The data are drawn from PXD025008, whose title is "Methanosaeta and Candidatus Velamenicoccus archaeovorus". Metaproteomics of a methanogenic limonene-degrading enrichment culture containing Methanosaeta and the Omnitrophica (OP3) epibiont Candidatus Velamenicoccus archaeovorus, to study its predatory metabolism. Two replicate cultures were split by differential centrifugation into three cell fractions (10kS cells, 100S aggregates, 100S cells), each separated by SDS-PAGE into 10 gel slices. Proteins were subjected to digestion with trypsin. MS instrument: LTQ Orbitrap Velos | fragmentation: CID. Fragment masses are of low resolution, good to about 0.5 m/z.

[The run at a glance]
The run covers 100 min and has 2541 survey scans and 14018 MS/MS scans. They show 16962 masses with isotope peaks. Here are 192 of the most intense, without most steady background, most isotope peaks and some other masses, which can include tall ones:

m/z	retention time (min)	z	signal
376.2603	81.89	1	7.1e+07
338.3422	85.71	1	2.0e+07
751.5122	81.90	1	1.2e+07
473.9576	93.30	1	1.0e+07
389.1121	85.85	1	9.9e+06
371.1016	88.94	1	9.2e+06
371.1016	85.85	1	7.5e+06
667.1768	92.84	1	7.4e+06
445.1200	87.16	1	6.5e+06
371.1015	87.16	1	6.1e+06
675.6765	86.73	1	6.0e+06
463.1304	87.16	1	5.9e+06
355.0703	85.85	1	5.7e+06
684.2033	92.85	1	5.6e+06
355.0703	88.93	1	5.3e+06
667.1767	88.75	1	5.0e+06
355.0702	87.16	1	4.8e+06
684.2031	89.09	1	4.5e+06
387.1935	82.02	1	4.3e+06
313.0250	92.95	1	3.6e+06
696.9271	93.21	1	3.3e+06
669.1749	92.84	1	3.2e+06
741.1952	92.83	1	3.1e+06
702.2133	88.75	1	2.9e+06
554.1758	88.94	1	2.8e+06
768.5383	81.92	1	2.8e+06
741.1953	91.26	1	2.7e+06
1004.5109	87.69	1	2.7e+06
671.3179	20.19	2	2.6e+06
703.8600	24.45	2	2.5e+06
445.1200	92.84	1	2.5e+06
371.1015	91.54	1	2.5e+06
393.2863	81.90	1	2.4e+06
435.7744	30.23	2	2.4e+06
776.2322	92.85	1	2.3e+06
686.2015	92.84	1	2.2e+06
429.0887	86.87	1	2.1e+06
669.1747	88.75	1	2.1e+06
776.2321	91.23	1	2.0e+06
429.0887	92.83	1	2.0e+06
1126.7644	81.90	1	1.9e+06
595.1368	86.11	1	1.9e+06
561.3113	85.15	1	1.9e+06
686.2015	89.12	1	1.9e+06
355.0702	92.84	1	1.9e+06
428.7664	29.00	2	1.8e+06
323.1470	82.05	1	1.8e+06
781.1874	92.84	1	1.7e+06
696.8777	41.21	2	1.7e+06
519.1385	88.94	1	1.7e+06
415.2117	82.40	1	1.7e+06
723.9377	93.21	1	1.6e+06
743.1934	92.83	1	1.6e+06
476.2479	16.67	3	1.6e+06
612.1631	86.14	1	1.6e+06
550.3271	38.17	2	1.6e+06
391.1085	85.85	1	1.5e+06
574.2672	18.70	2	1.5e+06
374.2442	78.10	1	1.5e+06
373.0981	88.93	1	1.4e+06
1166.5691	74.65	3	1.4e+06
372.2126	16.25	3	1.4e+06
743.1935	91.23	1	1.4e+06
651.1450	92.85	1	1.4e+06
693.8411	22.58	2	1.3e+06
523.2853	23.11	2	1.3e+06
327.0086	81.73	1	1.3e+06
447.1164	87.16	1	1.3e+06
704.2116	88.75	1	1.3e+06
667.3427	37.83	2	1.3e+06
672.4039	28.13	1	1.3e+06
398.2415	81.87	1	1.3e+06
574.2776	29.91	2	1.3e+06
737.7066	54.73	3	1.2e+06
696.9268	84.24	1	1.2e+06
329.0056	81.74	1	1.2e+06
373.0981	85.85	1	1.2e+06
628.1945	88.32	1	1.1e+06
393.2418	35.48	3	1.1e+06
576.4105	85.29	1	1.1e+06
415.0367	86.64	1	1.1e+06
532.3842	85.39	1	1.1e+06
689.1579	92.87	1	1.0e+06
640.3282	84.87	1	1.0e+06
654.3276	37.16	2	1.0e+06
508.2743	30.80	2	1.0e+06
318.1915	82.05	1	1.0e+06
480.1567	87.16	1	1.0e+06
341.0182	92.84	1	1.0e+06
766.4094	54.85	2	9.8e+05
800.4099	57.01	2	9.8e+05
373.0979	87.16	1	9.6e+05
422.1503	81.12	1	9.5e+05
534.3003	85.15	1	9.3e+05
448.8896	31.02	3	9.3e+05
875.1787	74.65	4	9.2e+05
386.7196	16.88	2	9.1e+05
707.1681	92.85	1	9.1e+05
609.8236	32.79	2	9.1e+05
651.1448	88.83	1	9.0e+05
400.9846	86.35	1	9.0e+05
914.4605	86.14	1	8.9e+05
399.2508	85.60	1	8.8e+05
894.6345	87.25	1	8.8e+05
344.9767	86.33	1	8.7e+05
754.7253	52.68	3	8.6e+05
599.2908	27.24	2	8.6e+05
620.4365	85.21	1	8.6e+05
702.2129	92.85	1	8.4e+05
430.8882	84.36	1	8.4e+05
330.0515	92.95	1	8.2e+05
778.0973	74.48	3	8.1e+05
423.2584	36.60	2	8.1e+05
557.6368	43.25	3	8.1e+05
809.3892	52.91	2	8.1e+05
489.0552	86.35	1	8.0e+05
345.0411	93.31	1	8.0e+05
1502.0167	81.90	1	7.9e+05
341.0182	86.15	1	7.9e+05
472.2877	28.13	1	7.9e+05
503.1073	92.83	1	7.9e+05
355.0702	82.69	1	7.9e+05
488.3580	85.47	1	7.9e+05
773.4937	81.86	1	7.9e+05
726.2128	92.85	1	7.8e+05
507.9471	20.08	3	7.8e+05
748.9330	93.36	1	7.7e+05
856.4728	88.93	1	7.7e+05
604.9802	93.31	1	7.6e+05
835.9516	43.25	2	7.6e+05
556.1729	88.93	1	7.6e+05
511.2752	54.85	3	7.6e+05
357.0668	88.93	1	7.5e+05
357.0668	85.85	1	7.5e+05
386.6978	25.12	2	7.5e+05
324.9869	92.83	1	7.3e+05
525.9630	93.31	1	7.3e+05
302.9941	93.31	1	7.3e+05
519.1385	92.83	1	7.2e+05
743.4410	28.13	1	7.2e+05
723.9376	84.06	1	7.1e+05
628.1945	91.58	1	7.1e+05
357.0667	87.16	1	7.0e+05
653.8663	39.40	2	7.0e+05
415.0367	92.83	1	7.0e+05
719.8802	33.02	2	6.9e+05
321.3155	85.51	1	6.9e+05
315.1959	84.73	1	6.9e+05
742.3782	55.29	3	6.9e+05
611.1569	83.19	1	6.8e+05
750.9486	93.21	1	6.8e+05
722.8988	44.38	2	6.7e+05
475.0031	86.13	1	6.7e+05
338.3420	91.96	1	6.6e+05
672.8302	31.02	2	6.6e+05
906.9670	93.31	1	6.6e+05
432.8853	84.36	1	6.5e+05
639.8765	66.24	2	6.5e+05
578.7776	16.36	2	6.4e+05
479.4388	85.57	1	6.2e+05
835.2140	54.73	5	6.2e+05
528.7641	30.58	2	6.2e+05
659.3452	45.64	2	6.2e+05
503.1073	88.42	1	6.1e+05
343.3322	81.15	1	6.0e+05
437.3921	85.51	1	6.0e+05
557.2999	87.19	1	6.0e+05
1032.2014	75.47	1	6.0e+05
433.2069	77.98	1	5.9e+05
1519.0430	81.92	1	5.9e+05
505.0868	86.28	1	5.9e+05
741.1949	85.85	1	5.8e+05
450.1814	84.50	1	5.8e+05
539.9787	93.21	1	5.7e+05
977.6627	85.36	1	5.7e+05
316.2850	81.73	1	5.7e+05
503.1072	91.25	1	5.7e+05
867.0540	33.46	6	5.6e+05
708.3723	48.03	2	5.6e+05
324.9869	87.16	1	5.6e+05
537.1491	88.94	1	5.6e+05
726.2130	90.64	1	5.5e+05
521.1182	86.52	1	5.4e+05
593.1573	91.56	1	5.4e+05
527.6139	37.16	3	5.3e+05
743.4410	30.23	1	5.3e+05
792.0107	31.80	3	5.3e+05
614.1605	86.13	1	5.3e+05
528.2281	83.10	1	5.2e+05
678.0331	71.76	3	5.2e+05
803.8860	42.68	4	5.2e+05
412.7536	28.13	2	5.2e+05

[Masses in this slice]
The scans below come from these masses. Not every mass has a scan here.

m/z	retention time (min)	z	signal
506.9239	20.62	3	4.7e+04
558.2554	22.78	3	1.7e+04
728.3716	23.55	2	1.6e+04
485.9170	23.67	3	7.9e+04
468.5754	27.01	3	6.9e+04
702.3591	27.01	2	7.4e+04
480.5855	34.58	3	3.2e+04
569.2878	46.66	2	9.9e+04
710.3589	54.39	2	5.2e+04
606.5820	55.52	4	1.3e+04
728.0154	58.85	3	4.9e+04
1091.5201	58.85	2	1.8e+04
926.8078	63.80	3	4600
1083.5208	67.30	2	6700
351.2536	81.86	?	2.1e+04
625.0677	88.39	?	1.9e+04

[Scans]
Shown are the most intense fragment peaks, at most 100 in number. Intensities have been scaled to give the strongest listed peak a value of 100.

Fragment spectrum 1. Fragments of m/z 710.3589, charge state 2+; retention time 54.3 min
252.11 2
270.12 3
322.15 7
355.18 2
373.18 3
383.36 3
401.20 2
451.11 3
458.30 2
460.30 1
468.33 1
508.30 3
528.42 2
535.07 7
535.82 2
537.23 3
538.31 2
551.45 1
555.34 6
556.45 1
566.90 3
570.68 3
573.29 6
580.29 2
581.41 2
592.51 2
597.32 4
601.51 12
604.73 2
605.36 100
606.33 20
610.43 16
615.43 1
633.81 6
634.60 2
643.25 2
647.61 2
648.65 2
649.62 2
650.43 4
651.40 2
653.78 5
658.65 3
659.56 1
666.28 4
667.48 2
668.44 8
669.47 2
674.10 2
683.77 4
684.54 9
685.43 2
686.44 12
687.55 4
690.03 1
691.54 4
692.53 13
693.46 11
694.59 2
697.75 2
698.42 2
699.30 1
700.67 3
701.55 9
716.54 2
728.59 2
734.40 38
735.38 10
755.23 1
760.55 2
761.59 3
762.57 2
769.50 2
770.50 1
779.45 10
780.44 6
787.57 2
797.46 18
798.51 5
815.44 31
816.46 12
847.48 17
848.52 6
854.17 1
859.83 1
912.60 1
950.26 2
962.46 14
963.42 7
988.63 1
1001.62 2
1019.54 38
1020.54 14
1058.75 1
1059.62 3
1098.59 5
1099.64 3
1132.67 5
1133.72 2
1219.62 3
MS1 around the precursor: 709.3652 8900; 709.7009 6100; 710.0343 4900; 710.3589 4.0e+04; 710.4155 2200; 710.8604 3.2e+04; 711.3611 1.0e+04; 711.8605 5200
Explained peaks: 322.15: y2; 508.30: y4; 605.36: y5; 734.40: y6; 847.48: y7; 962.46: y8; 1019.54: y9; 1132.67: y10; 566.90: y10++; 1219.62: y11; 610.43: y11++; 573.29: b6; 686.44: b7; 815.44: b8; 1098.59: b11; 601.51: y11-H2O++; 270.12: b3-H2O; 383.36: b4-H2O; 555.34: b6-H2O; 668.44: b7-H2O; 797.46: b8-H2O; 701.55: precursor-H2O++; 556.45: b6-H2O iso1; 606.33: y5 iso1; 669.47: b7-H2O iso1; 687.55: b7 iso1; 735.38: y6 iso1; 798.51: b8-H2O iso1; 816.46: b8 iso1; 848.52: y7 iso1; 963.42: y8 iso1; 1020.54: y9 iso1; 1099.64: b11 iso1; 1133.72: y10 iso1
First choice: LSSLGDLEPGEFR (confidence 0.99)

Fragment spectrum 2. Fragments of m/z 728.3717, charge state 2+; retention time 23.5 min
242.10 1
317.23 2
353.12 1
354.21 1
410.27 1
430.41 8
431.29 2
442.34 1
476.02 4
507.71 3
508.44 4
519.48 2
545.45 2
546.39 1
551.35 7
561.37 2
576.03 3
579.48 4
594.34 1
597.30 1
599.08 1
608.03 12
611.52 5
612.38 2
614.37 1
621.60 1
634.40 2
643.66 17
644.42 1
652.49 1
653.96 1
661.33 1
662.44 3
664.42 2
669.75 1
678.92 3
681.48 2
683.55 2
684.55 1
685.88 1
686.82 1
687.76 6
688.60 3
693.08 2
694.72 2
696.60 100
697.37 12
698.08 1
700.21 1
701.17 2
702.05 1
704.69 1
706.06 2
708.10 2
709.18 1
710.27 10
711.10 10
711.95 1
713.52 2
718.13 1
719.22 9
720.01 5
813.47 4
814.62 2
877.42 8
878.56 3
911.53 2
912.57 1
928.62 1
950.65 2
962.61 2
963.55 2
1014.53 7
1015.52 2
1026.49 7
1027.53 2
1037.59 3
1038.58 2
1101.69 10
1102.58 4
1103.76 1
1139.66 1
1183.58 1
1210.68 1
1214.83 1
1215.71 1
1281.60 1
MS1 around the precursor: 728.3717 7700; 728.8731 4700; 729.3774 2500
Explained peaks: 430.41: y4; 877.42: y8; 1014.53: y9; 1101.69: y10; 608.03: y11++; 643.66: y12++; 693.08: y13++; 579.48: b6; 911.53: b9; 1026.49: b10; 713.52: y7-NH3; 561.37: b6-H2O; 719.22: precursor-H2O++; 431.29: y4 iso1; 878.56: y8 iso1; 912.57: b9 iso1; 1015.52: y9 iso1; 1027.53: b10 iso1; 1102.58: y10 iso1
First choice: AVALSHM(ox)GQDLAAR (confidence 0.99)

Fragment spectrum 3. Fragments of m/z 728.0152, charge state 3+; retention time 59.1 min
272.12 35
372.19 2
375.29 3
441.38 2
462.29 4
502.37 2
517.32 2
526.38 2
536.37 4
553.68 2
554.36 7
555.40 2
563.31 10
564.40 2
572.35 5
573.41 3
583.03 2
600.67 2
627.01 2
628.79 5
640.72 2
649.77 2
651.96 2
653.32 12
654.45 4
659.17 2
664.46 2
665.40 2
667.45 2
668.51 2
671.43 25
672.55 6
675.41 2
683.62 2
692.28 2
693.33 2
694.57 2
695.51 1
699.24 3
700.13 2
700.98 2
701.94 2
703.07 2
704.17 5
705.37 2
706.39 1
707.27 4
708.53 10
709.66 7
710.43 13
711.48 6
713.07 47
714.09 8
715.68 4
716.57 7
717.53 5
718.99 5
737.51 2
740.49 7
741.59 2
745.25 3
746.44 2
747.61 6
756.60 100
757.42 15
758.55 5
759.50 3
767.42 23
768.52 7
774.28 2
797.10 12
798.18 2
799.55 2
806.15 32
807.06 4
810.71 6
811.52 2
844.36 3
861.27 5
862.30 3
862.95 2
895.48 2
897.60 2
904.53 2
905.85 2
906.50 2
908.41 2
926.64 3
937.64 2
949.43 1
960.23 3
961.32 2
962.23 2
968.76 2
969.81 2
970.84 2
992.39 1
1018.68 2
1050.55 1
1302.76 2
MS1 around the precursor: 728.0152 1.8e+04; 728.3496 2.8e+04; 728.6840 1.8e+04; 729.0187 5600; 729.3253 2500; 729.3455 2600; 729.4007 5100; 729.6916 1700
Explained peaks: 375.29: y3; 462.29: y4; 563.31: y5; 710.43: y6; 767.42: y7; 937.64: y9; 628.79: y12++; 713.07: y14++; 756.60: y15++; 806.15: y16++; 572.35: b5; 671.43: b6; 926.64: b9; 708.53: b14++; 904.53: b18++; 797.10: y16-H2O++; 554.36: b5-H2O; 653.32: b6-H2O; 740.49: b7-H2O; 555.40: b5-H2O iso1; 564.40: y5 iso1; 654.45: b6-H2O iso1; 672.55: b6 iso1; 711.48: y6 iso1; 741.59: b7-H2O iso1; 768.52: y7 iso1
First choice: ELESIVSPAGDM(ox)GLGFTSEAR (confidence 0.99)

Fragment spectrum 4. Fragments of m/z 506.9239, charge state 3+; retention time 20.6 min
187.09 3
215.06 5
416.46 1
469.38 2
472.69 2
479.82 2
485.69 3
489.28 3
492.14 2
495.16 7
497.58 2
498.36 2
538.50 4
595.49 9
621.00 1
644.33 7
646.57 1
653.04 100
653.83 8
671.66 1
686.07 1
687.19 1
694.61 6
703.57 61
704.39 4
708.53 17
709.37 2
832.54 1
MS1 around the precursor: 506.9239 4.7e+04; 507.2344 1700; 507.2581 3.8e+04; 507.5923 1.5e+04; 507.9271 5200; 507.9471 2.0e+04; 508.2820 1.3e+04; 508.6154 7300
Explained peaks: 495.16: y8++; 538.50: y9++; 595.49: y10++; 653.04: y11++; 703.57: y12++; 215.06: b2; 485.69: y8-H2O++; 187.09: a2
First choice: ITDNSRPLM(ox)VNDK (confidence 0.99)

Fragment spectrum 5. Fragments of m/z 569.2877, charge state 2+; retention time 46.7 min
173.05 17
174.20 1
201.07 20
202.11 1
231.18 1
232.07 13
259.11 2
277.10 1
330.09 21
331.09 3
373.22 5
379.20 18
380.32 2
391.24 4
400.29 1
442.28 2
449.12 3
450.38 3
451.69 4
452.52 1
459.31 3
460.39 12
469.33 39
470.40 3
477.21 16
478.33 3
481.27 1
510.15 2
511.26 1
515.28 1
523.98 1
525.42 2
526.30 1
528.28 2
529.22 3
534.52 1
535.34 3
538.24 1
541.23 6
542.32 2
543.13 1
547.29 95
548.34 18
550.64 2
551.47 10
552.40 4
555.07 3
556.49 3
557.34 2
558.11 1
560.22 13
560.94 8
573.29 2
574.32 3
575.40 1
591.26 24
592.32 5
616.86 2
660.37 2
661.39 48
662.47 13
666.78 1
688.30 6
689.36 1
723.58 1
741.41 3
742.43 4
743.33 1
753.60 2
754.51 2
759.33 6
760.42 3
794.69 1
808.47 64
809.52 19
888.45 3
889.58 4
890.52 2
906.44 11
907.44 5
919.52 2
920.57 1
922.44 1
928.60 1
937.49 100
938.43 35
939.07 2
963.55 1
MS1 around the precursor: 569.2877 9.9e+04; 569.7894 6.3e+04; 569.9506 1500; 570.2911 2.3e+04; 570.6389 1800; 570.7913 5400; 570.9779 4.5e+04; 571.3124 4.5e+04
Explained peaks: 232.07: y2; 379.20: y3; 450.38: y4; 547.29: y5; 661.39: y6; 808.47: y7; 937.49: y8; 469.33: y8++; 201.07: b2; 330.09: b3; 477.21: b4; 591.26: b5; 688.30: b6; 759.33: b7; 906.44: b8; 529.22: y5-H2O; 919.52: y8-H2O; 460.39: y8-H2O++; 459.31: b4-H2O; 573.29: b5-H2O; 574.32: b5-NH3; 741.41: b7-H2O; 742.43: b7-NH3; 888.45: b8-H2O; 173.05: a2; 560.22: precursor-H2O++; 380.32: y3 iso1; 478.33: b4 iso1; 548.34: y5 iso1; 575.40: b5-NH3 iso1; 592.32: b5 iso1; 662.47: y6 iso1; 689.36: b6 iso1; 743.33: b7-NH3 iso1; 760.42: b7 iso1; 809.52: y7 iso1; 907.44: b8 iso1; 920.57: y8-H2O iso1; 938.43: y8 iso1
First choice: SIEFNPAFGR (confidence 0.99)

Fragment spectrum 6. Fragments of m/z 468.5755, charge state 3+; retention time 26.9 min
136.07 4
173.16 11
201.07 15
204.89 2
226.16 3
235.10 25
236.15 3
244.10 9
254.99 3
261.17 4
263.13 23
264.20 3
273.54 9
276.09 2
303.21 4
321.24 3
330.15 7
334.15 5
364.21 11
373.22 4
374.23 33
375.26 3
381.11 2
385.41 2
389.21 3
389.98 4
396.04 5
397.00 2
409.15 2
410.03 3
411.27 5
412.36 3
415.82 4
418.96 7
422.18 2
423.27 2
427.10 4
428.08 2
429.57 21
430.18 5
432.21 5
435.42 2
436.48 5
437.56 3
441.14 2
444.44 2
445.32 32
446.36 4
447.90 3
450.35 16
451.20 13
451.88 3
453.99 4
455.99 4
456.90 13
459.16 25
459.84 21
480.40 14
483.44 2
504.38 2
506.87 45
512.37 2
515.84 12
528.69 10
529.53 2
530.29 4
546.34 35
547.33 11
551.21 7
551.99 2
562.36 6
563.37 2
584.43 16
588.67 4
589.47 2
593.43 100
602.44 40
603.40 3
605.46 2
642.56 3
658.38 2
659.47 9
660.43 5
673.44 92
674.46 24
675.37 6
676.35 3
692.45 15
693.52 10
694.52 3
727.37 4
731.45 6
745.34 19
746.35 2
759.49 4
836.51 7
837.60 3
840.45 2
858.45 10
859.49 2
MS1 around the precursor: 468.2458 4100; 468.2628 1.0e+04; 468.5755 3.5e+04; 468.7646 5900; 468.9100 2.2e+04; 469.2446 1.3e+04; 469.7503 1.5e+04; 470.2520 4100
Explained peaks: 303.21: y2; 374.23: y3; 445.32: y4; 546.34: y5; 659.47: y6; 602.44: y11++; 201.07: b2; 330.15: b3; 459.16: b4; 530.29: b5; 745.34: b7; 858.45: b8; 480.40: b9++; 515.84: b10++; 593.43: y11-H2O++; 364.21: b7-H2O++; 840.45: b8-H2O; 506.87: b10-H2O++; 173.16: a2; 375.26: y3 iso1; 446.36: y4 iso1; 547.33: y5 iso1; 660.43: y6 iso1; 746.35: b7 iso1; 859.49: b8 iso1
First choice: TVEEASQLTAAQR (confidence 0.99)

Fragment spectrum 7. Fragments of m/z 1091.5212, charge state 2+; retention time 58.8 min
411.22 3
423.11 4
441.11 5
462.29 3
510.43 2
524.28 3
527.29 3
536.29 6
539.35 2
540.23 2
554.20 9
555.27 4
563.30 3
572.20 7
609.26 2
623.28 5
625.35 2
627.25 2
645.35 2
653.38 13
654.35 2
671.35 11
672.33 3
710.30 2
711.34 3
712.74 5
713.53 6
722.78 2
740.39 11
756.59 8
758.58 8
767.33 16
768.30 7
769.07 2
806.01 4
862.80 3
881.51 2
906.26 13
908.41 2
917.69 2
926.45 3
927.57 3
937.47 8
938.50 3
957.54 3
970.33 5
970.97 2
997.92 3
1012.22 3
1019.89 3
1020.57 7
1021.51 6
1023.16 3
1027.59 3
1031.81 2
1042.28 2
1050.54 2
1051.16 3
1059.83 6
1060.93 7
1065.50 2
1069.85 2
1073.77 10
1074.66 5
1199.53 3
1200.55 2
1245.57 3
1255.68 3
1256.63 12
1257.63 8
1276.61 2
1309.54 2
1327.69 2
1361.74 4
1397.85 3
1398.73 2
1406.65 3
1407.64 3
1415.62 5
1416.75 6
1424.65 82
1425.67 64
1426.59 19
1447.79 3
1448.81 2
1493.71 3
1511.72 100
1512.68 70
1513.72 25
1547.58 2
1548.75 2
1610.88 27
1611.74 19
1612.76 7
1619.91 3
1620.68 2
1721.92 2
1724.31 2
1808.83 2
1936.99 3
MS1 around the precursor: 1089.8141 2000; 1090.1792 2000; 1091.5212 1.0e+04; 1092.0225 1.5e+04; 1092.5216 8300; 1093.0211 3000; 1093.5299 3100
Same neutral mass as scan 3, in a different charge state and at about the same time. Recurring here: that scan's b6, b9, y4, y5, y6, y7, y9 and y16++.
Explained peaks: 462.29: y4; 563.30: y5; 710.30: y6; 767.33: y7; 937.47: y9; 1199.53: y11; 1256.63: y12; 1327.69: y13; 1424.65: y14; 1511.72: y15; 1610.88: y16; 806.01: y16++; 906.26: y18++; 572.20: b5; 671.35: b6; 758.58: b7; 926.45: b9; 1245.57: b12; 1415.62: b14; 1619.91: b16; 1936.99: b19; 1309.54: y13-H2O; 1406.65: y14-H2O; 1493.71: y15-H2O; 441.11: b4-H2O; 554.20: b5-H2O; 653.38: b6-H2O; 740.39: b7-H2O; 908.41: b9-H2O; 672.33: b6 iso1; 768.30: y7 iso1; 938.50: y9 iso1; 1200.55: y11 iso1; 1257.63: y12 iso1; 1425.67: y14 iso1; 1512.68: y15 iso1; 1611.74: y16 iso1
First choice: ELESIVSPAGDM(ox)GLGFTSEAR (confidence 0.99)

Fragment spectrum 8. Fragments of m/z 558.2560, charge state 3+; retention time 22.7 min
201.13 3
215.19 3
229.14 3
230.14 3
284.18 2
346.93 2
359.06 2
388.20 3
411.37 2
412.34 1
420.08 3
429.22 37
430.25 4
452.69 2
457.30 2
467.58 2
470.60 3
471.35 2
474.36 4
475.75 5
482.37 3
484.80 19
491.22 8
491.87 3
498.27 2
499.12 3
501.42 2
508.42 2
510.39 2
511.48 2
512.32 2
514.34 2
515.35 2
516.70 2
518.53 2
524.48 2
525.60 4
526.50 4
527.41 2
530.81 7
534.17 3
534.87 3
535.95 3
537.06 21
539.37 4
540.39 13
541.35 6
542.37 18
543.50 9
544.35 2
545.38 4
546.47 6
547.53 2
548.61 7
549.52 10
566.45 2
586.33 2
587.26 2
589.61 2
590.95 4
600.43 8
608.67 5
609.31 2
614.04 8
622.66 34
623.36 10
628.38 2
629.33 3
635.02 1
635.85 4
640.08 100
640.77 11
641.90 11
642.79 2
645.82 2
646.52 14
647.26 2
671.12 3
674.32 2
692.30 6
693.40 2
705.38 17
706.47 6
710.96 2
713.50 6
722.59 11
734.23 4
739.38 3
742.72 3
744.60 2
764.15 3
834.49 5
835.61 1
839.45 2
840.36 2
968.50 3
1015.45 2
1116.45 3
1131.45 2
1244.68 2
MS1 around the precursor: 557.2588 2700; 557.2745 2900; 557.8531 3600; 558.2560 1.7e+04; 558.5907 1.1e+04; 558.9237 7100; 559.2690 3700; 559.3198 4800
Explained peaks: 429.22: y4; 542.37: y5; 705.38: y6; 834.49: y7; 491.22: y8++; 600.43: y10++; 722.59: y12++; 230.14: b2; 474.36: b4; 545.38: b5; 692.30: b6; 968.50: b8; 484.80: b8++; 1244.68: b10; 622.66: b10++; 674.32: b6-H2O; 614.04: b10-H2O++; 430.25: y4 iso1; 693.40: b6 iso1; 706.47: y6 iso1; 835.61: y7 iso1
First choice: TKDEAM(ox)M(ox)EYLPANK (confidence 0.99)

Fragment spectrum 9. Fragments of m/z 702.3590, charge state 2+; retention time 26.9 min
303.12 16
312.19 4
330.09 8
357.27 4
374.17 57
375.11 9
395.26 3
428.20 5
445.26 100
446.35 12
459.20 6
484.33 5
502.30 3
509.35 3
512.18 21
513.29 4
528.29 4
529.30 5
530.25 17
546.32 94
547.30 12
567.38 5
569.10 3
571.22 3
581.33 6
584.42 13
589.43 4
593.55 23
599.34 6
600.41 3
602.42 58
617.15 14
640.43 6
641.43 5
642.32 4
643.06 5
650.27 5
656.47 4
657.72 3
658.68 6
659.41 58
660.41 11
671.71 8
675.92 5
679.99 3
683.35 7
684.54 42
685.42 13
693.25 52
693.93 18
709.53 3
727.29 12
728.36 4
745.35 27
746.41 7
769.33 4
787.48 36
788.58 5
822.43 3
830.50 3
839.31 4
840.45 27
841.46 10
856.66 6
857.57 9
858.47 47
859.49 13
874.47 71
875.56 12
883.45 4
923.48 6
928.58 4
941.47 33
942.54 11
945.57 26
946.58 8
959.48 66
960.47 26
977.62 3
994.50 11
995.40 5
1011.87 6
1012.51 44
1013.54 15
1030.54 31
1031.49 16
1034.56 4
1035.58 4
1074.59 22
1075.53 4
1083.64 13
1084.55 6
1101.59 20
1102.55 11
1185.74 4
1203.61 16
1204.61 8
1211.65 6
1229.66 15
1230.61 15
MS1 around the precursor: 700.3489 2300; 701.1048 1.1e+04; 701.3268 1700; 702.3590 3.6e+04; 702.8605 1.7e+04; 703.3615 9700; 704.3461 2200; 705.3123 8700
The same neutral mass as scan 6, at another charge and at about the same time. Shared peaks include scan 6's b7, b8, y2, y3, y4, y5, y6 and y11++.
Explained peaks: 303.12: y2; 374.17: y3; 445.26: y4; 546.32: y5; 659.41: y6; 787.48: y7; 874.47: y8; 945.57: y9; 1074.59: y10; 1203.61: y11; 602.42: y11++; 330.09: b3; 459.20: b4; 530.25: b5; 617.15: b6; 745.35: b7; 858.47: b8; 959.48: b9; 1030.54: b10; 1101.59: b11; 1229.66: b12; 357.27: y3-NH3; 528.29: y5-H2O; 928.58: y9-NH3; 312.19: b3-H2O; 512.18: b5-H2O; 599.34: b6-H2O; 727.29: b7-H2O; 840.45: b8-H2O; 941.47: b9-H2O; 1012.51: b10-H2O; 1083.64: b11-H2O; 1211.65: b12-H2O; 502.30: a5; 693.25: precursor-H2O++; 375.11: y3 iso1; 446.35: y4 iso1; 547.30: y5 iso1; 600.41: b6-H2O iso1; 660.41: y6 iso1; 746.41: b7 iso1; 788.58: y7 iso1; 859.49: b8 iso1; 875.56: y8 iso1; 942.54: b9-H2O iso1; 946.58: y9 iso1; 960.47: b9 iso1; 1031.49: b10 iso1; 1075.53: y10 iso1; 1102.55: b11 iso1; 1204.61: y11 iso1
First choice: TVEEASQLTAAQR (confidence 0.99)

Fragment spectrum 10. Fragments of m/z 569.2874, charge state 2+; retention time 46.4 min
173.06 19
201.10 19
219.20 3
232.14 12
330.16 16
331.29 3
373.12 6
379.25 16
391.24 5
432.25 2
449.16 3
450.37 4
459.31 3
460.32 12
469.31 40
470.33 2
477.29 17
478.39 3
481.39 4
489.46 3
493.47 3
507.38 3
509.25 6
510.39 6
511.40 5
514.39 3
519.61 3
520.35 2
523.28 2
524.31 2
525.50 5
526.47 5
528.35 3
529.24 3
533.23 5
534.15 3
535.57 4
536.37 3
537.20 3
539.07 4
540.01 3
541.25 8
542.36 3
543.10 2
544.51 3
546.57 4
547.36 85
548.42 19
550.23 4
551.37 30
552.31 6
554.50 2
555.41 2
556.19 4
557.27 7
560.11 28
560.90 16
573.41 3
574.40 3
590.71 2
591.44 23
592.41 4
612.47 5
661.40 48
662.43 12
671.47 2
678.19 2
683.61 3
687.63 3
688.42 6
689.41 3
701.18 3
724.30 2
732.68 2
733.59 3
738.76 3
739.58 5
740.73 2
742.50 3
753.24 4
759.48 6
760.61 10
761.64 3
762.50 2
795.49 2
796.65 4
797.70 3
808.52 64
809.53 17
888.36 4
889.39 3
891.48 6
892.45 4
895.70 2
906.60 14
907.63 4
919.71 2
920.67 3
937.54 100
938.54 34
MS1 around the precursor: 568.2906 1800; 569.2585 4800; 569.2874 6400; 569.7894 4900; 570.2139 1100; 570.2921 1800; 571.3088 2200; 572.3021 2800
Same precursor as scan 5 and at about the same time. Recurring here: that scan's y2, y3, y4, y5, y6, y7, y8 and y8++.
Explained peaks: 232.14: y2; 379.25: y3; 450.37: y4; 547.36: y5; 661.40: y6; 808.52: y7; 937.54: y8; 469.31: y8++; 201.10: b2; 330.16: b3; 477.29: b4; 591.44: b5; 688.42: b6; 759.48: b7; 906.60: b8; 459.31: b4-H2O; 573.41: b5-H2O; 173.06: a2; 460.32: y8-H2O++ or b4-NH3; 560.11: precursor-H2O++; 478.39: b4 iso1; 548.42: y5 iso1; 592.41: b5 iso1; 662.43: y6 iso1; 689.41: b6 iso1; 809.53: y7 iso1; 907.63: b8 iso1; 938.54: y8 iso1
First choice: SIEFNPAFGR (confidence 0.99)

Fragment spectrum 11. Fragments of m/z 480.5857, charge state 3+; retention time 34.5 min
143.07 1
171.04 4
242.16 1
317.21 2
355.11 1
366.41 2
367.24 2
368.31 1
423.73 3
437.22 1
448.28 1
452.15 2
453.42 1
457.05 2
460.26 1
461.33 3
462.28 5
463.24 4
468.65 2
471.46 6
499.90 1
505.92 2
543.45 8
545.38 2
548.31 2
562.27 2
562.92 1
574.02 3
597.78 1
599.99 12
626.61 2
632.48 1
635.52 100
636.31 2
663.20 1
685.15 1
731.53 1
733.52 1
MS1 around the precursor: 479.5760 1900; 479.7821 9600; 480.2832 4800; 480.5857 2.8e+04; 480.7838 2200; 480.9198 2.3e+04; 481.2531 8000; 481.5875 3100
Explained peaks: 317.21: y3; 545.38: y5; 543.45: y10++; 599.99: y11++; 635.52: y12++; 171.04: b2; 505.92: b10++
First choice: AVALSHMGQDLAAR (confidence 0.99)

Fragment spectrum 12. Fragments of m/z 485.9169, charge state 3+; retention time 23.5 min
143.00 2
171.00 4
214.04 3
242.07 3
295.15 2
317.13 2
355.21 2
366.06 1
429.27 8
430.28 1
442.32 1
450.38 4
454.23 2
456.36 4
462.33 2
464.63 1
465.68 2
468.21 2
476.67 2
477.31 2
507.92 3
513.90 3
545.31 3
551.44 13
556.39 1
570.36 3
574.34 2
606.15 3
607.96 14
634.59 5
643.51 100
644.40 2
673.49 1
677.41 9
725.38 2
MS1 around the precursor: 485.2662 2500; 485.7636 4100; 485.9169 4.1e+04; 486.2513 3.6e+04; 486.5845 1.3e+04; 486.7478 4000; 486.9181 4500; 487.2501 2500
Against scan 11, this peptide measures about 15.99 Da heavier. Recurring here: that scan's b2, y3 and y5. Moved by the same mass, divided by the ion's charge: that scan's b10++ to 513.90, y10++ to 551.44, y11++ to 607.96, y12++ to 643.51.
Explained peaks: 317.13: y3; 545.31: y5; 507.92: y9++; 551.44: y10++; 607.96: y11++; 643.51: y12++; 429.27: y12+++; 171.00: b2; 242.07: b3; 513.90: b10++; 570.36: b11++; 214.04: a3
First choice: AVALSHM(ox)GQDLAAR (confidence 0.99)

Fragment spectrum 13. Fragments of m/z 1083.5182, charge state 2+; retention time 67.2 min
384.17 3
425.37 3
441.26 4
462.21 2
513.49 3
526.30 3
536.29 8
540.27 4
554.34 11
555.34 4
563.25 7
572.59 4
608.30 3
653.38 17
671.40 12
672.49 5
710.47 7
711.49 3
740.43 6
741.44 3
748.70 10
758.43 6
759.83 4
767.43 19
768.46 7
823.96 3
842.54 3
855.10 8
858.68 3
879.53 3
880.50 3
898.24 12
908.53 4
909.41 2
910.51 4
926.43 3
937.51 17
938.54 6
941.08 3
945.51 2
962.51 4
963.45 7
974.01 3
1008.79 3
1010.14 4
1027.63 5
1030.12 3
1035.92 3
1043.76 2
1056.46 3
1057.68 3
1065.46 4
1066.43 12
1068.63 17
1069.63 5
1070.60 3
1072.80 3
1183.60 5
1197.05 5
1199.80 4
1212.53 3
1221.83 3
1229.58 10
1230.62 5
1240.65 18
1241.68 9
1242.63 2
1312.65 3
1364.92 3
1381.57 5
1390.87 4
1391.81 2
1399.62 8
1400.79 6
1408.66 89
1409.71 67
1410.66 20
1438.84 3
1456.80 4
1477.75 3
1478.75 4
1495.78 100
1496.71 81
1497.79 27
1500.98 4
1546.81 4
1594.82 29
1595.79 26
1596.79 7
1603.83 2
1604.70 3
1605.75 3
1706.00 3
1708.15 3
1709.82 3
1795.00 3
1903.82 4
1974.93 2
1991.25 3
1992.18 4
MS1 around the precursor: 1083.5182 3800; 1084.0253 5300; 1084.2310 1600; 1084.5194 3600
Compared with scan 3, this peptide measures about 16.00 Da lighter. Shared peaks include that scan's b6, b9, y4, y5, y6, y7 and y9. Shifted by that mass, divided by the ion's charge: that scan's y15++ to 748.70.
Explained peaks: 462.21: y4; 563.25: y5; 710.47: y6; 767.43: y7; 880.50: y8; 937.51: y9; 1068.63: y10; 1183.60: y11; 1240.65: y12; 1408.66: y14; 1495.78: y15; 748.70: y15++; 1594.82: y16; 1795.00: y18; 898.24: y18++; 962.51: y19++; 671.40: b6; 758.43: b7; 926.43: b9; 1229.58: b12; 1399.62: b14; 1456.80: b15; 1603.83: b16; 1477.75: y15-H2O; 1478.75: y15-NH3; 441.26: b4-H2O; 554.34: b5-H2O; 653.38: b6-H2O; 740.43: b7-H2O; 908.53: b9-H2O; 672.49: b6 iso1; 711.49: y6 iso1; 768.46: y7 iso1; 909.41: b9-H2O iso1; 938.54: y9 iso1; 1069.63: y10 iso1; 1230.62: b12 iso1; 1241.68: y12 iso1; 1400.79: b14 iso1; 1409.71: y14 iso1; 1496.71: y15 iso1; 1595.79: y16 iso1; 1604.70: b16 iso1
First choice: ELESIVSPAGDMGLGFTSEAR (confidence 0.99)

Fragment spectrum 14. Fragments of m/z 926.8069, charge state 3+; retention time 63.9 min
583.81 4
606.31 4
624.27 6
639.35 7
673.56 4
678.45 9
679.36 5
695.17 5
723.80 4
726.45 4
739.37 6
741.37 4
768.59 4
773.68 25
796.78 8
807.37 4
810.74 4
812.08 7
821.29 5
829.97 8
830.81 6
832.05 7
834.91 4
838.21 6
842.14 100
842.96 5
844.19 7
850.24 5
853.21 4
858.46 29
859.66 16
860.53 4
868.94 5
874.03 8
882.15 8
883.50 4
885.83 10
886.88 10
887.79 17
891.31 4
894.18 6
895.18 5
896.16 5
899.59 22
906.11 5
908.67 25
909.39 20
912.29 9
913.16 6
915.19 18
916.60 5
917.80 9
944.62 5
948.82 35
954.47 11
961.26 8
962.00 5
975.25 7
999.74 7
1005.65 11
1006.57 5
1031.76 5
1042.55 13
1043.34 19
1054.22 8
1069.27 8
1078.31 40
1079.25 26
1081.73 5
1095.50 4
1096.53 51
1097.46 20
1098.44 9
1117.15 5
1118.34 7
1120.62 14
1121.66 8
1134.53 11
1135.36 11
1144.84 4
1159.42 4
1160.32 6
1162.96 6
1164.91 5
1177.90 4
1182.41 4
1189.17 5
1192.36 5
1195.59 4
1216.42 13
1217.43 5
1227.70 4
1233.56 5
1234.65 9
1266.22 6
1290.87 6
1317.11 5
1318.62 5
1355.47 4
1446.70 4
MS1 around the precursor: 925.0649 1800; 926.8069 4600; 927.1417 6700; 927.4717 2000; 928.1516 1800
Explained peaks: 858.46: y8; 1005.65: y9; 1120.62: y10; 842.14: y16++; 948.82: y18++; 1042.55: y20++; 1078.31: y21++; 1134.53: y22++; 1216.42: y23++; 624.27: b5; 883.50: b8; 1096.53: b10; 1446.70: b14; 773.68: b15++; 887.79: b17++; 1069.27: y21-H2O++; 1006.57: y9 iso1; 1097.46: b10 iso1; 1121.66: y10 iso1
First choice: EAFYIASTGRPGPVVIDFPSDVQNAK (confidence 0.99)

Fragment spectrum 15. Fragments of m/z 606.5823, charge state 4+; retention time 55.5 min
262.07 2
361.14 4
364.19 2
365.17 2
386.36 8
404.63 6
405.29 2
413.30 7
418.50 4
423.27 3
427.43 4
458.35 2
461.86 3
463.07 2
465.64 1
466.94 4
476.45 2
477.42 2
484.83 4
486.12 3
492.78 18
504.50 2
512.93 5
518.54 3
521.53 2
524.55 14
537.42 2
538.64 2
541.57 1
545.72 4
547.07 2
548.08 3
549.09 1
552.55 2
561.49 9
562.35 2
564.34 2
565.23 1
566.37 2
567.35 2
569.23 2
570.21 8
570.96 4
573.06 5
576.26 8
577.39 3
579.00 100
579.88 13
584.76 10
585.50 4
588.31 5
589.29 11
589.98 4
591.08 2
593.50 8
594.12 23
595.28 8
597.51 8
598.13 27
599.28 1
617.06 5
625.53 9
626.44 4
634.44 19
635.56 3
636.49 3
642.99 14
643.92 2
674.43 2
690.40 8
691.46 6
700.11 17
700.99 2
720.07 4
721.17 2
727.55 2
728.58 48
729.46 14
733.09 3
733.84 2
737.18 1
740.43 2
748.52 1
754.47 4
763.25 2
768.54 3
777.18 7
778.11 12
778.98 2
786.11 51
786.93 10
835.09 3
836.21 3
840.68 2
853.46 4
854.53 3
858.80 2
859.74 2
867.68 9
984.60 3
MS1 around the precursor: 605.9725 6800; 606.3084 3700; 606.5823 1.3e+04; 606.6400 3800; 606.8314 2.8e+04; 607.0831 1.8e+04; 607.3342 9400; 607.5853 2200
Explained peaks: 579.00: y11++; 386.36: y11+++; 642.99: y12++; 700.11: y13++; 728.58: y14++; 786.11: y15++; 867.68: y16++; 576.26: b5; 690.40: b6; 853.46: b7; 634.44: b11++; 625.53: b11-H2O++; 524.55: y15+++ or y5-H2O; 577.39: b5 iso1
First choice: LLHIVNYN(deam)GNQPEFALGKPIGK (confidence 0.85); or LLHIVNYNGN(deam)QPEFALGKPIGK (confidence 0.05)
These differ only in where the modification sits.

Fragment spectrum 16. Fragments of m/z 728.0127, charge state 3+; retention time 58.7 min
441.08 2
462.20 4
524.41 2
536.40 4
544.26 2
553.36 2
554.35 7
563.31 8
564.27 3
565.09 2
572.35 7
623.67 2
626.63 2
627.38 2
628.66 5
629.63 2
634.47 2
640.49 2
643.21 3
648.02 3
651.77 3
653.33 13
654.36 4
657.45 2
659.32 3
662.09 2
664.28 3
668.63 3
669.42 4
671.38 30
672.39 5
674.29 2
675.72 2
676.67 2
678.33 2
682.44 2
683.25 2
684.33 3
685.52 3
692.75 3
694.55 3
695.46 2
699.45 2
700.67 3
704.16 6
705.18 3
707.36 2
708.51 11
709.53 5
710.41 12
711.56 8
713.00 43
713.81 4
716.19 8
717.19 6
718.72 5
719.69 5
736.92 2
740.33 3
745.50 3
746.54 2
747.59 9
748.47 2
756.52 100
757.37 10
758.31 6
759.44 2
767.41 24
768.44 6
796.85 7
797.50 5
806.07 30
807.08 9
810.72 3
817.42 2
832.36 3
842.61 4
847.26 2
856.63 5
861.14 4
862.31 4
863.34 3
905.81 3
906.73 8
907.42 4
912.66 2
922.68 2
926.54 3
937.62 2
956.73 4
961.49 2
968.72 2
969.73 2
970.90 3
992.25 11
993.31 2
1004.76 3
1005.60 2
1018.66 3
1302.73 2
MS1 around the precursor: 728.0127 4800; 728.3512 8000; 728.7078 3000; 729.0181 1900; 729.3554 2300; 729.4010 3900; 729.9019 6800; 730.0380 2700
The same precursor as scan 3 and at about the same time. The peaks in common include scan 3's b14++, y4, y5, y6, y7, y14++, y15++ and y16++.
Explained peaks: 462.20: y4; 563.31: y5; 710.41: y6; 767.41: y7; 713.00: y14++; 756.52: y15++; 806.07: y16++; 572.35: b5; 671.38: b6; 926.54: b9; 708.51: b14++; 747.59: y15-H2O++; 554.35: b5-H2O; 653.33: b6-H2O; 564.27: y5 iso1; 654.36: b6-H2O iso1; 672.39: b6 iso1; 768.44: y7 iso1
First choice: ELESIVSPAGDM(ox)GLGFTSEAR (confidence 0.99)

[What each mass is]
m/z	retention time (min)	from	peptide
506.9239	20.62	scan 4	ITDNSRPLM(ox)VNDK
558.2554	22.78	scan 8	TKDEAM(ox)M(ox)EYLPANK
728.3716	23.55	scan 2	AVALSHM(ox)GQDLAAR
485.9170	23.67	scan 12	AVALSHM(ox)GQDLAAR
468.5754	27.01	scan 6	TVEEASQLTAAQR
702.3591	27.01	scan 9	TVEEASQLTAAQR
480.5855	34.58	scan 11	AVALSHMGQDLAAR
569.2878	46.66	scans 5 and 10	SIEFNPAFGR
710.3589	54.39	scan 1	LSSLGDLEPGEFR
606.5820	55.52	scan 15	LLHIVNYN(deam)GNQPEFALGKPIGK (site uncertain)
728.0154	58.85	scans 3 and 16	ELESIVSPAGDM(ox)GLGFTSEAR
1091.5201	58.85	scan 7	ELESIVSPAGDM(ox)GLGFTSEAR
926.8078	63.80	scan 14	EAFYIASTGRPGPVVIDFPSDVQNAK
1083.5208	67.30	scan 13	ELESIVSPAGDMGLGFTSEAR
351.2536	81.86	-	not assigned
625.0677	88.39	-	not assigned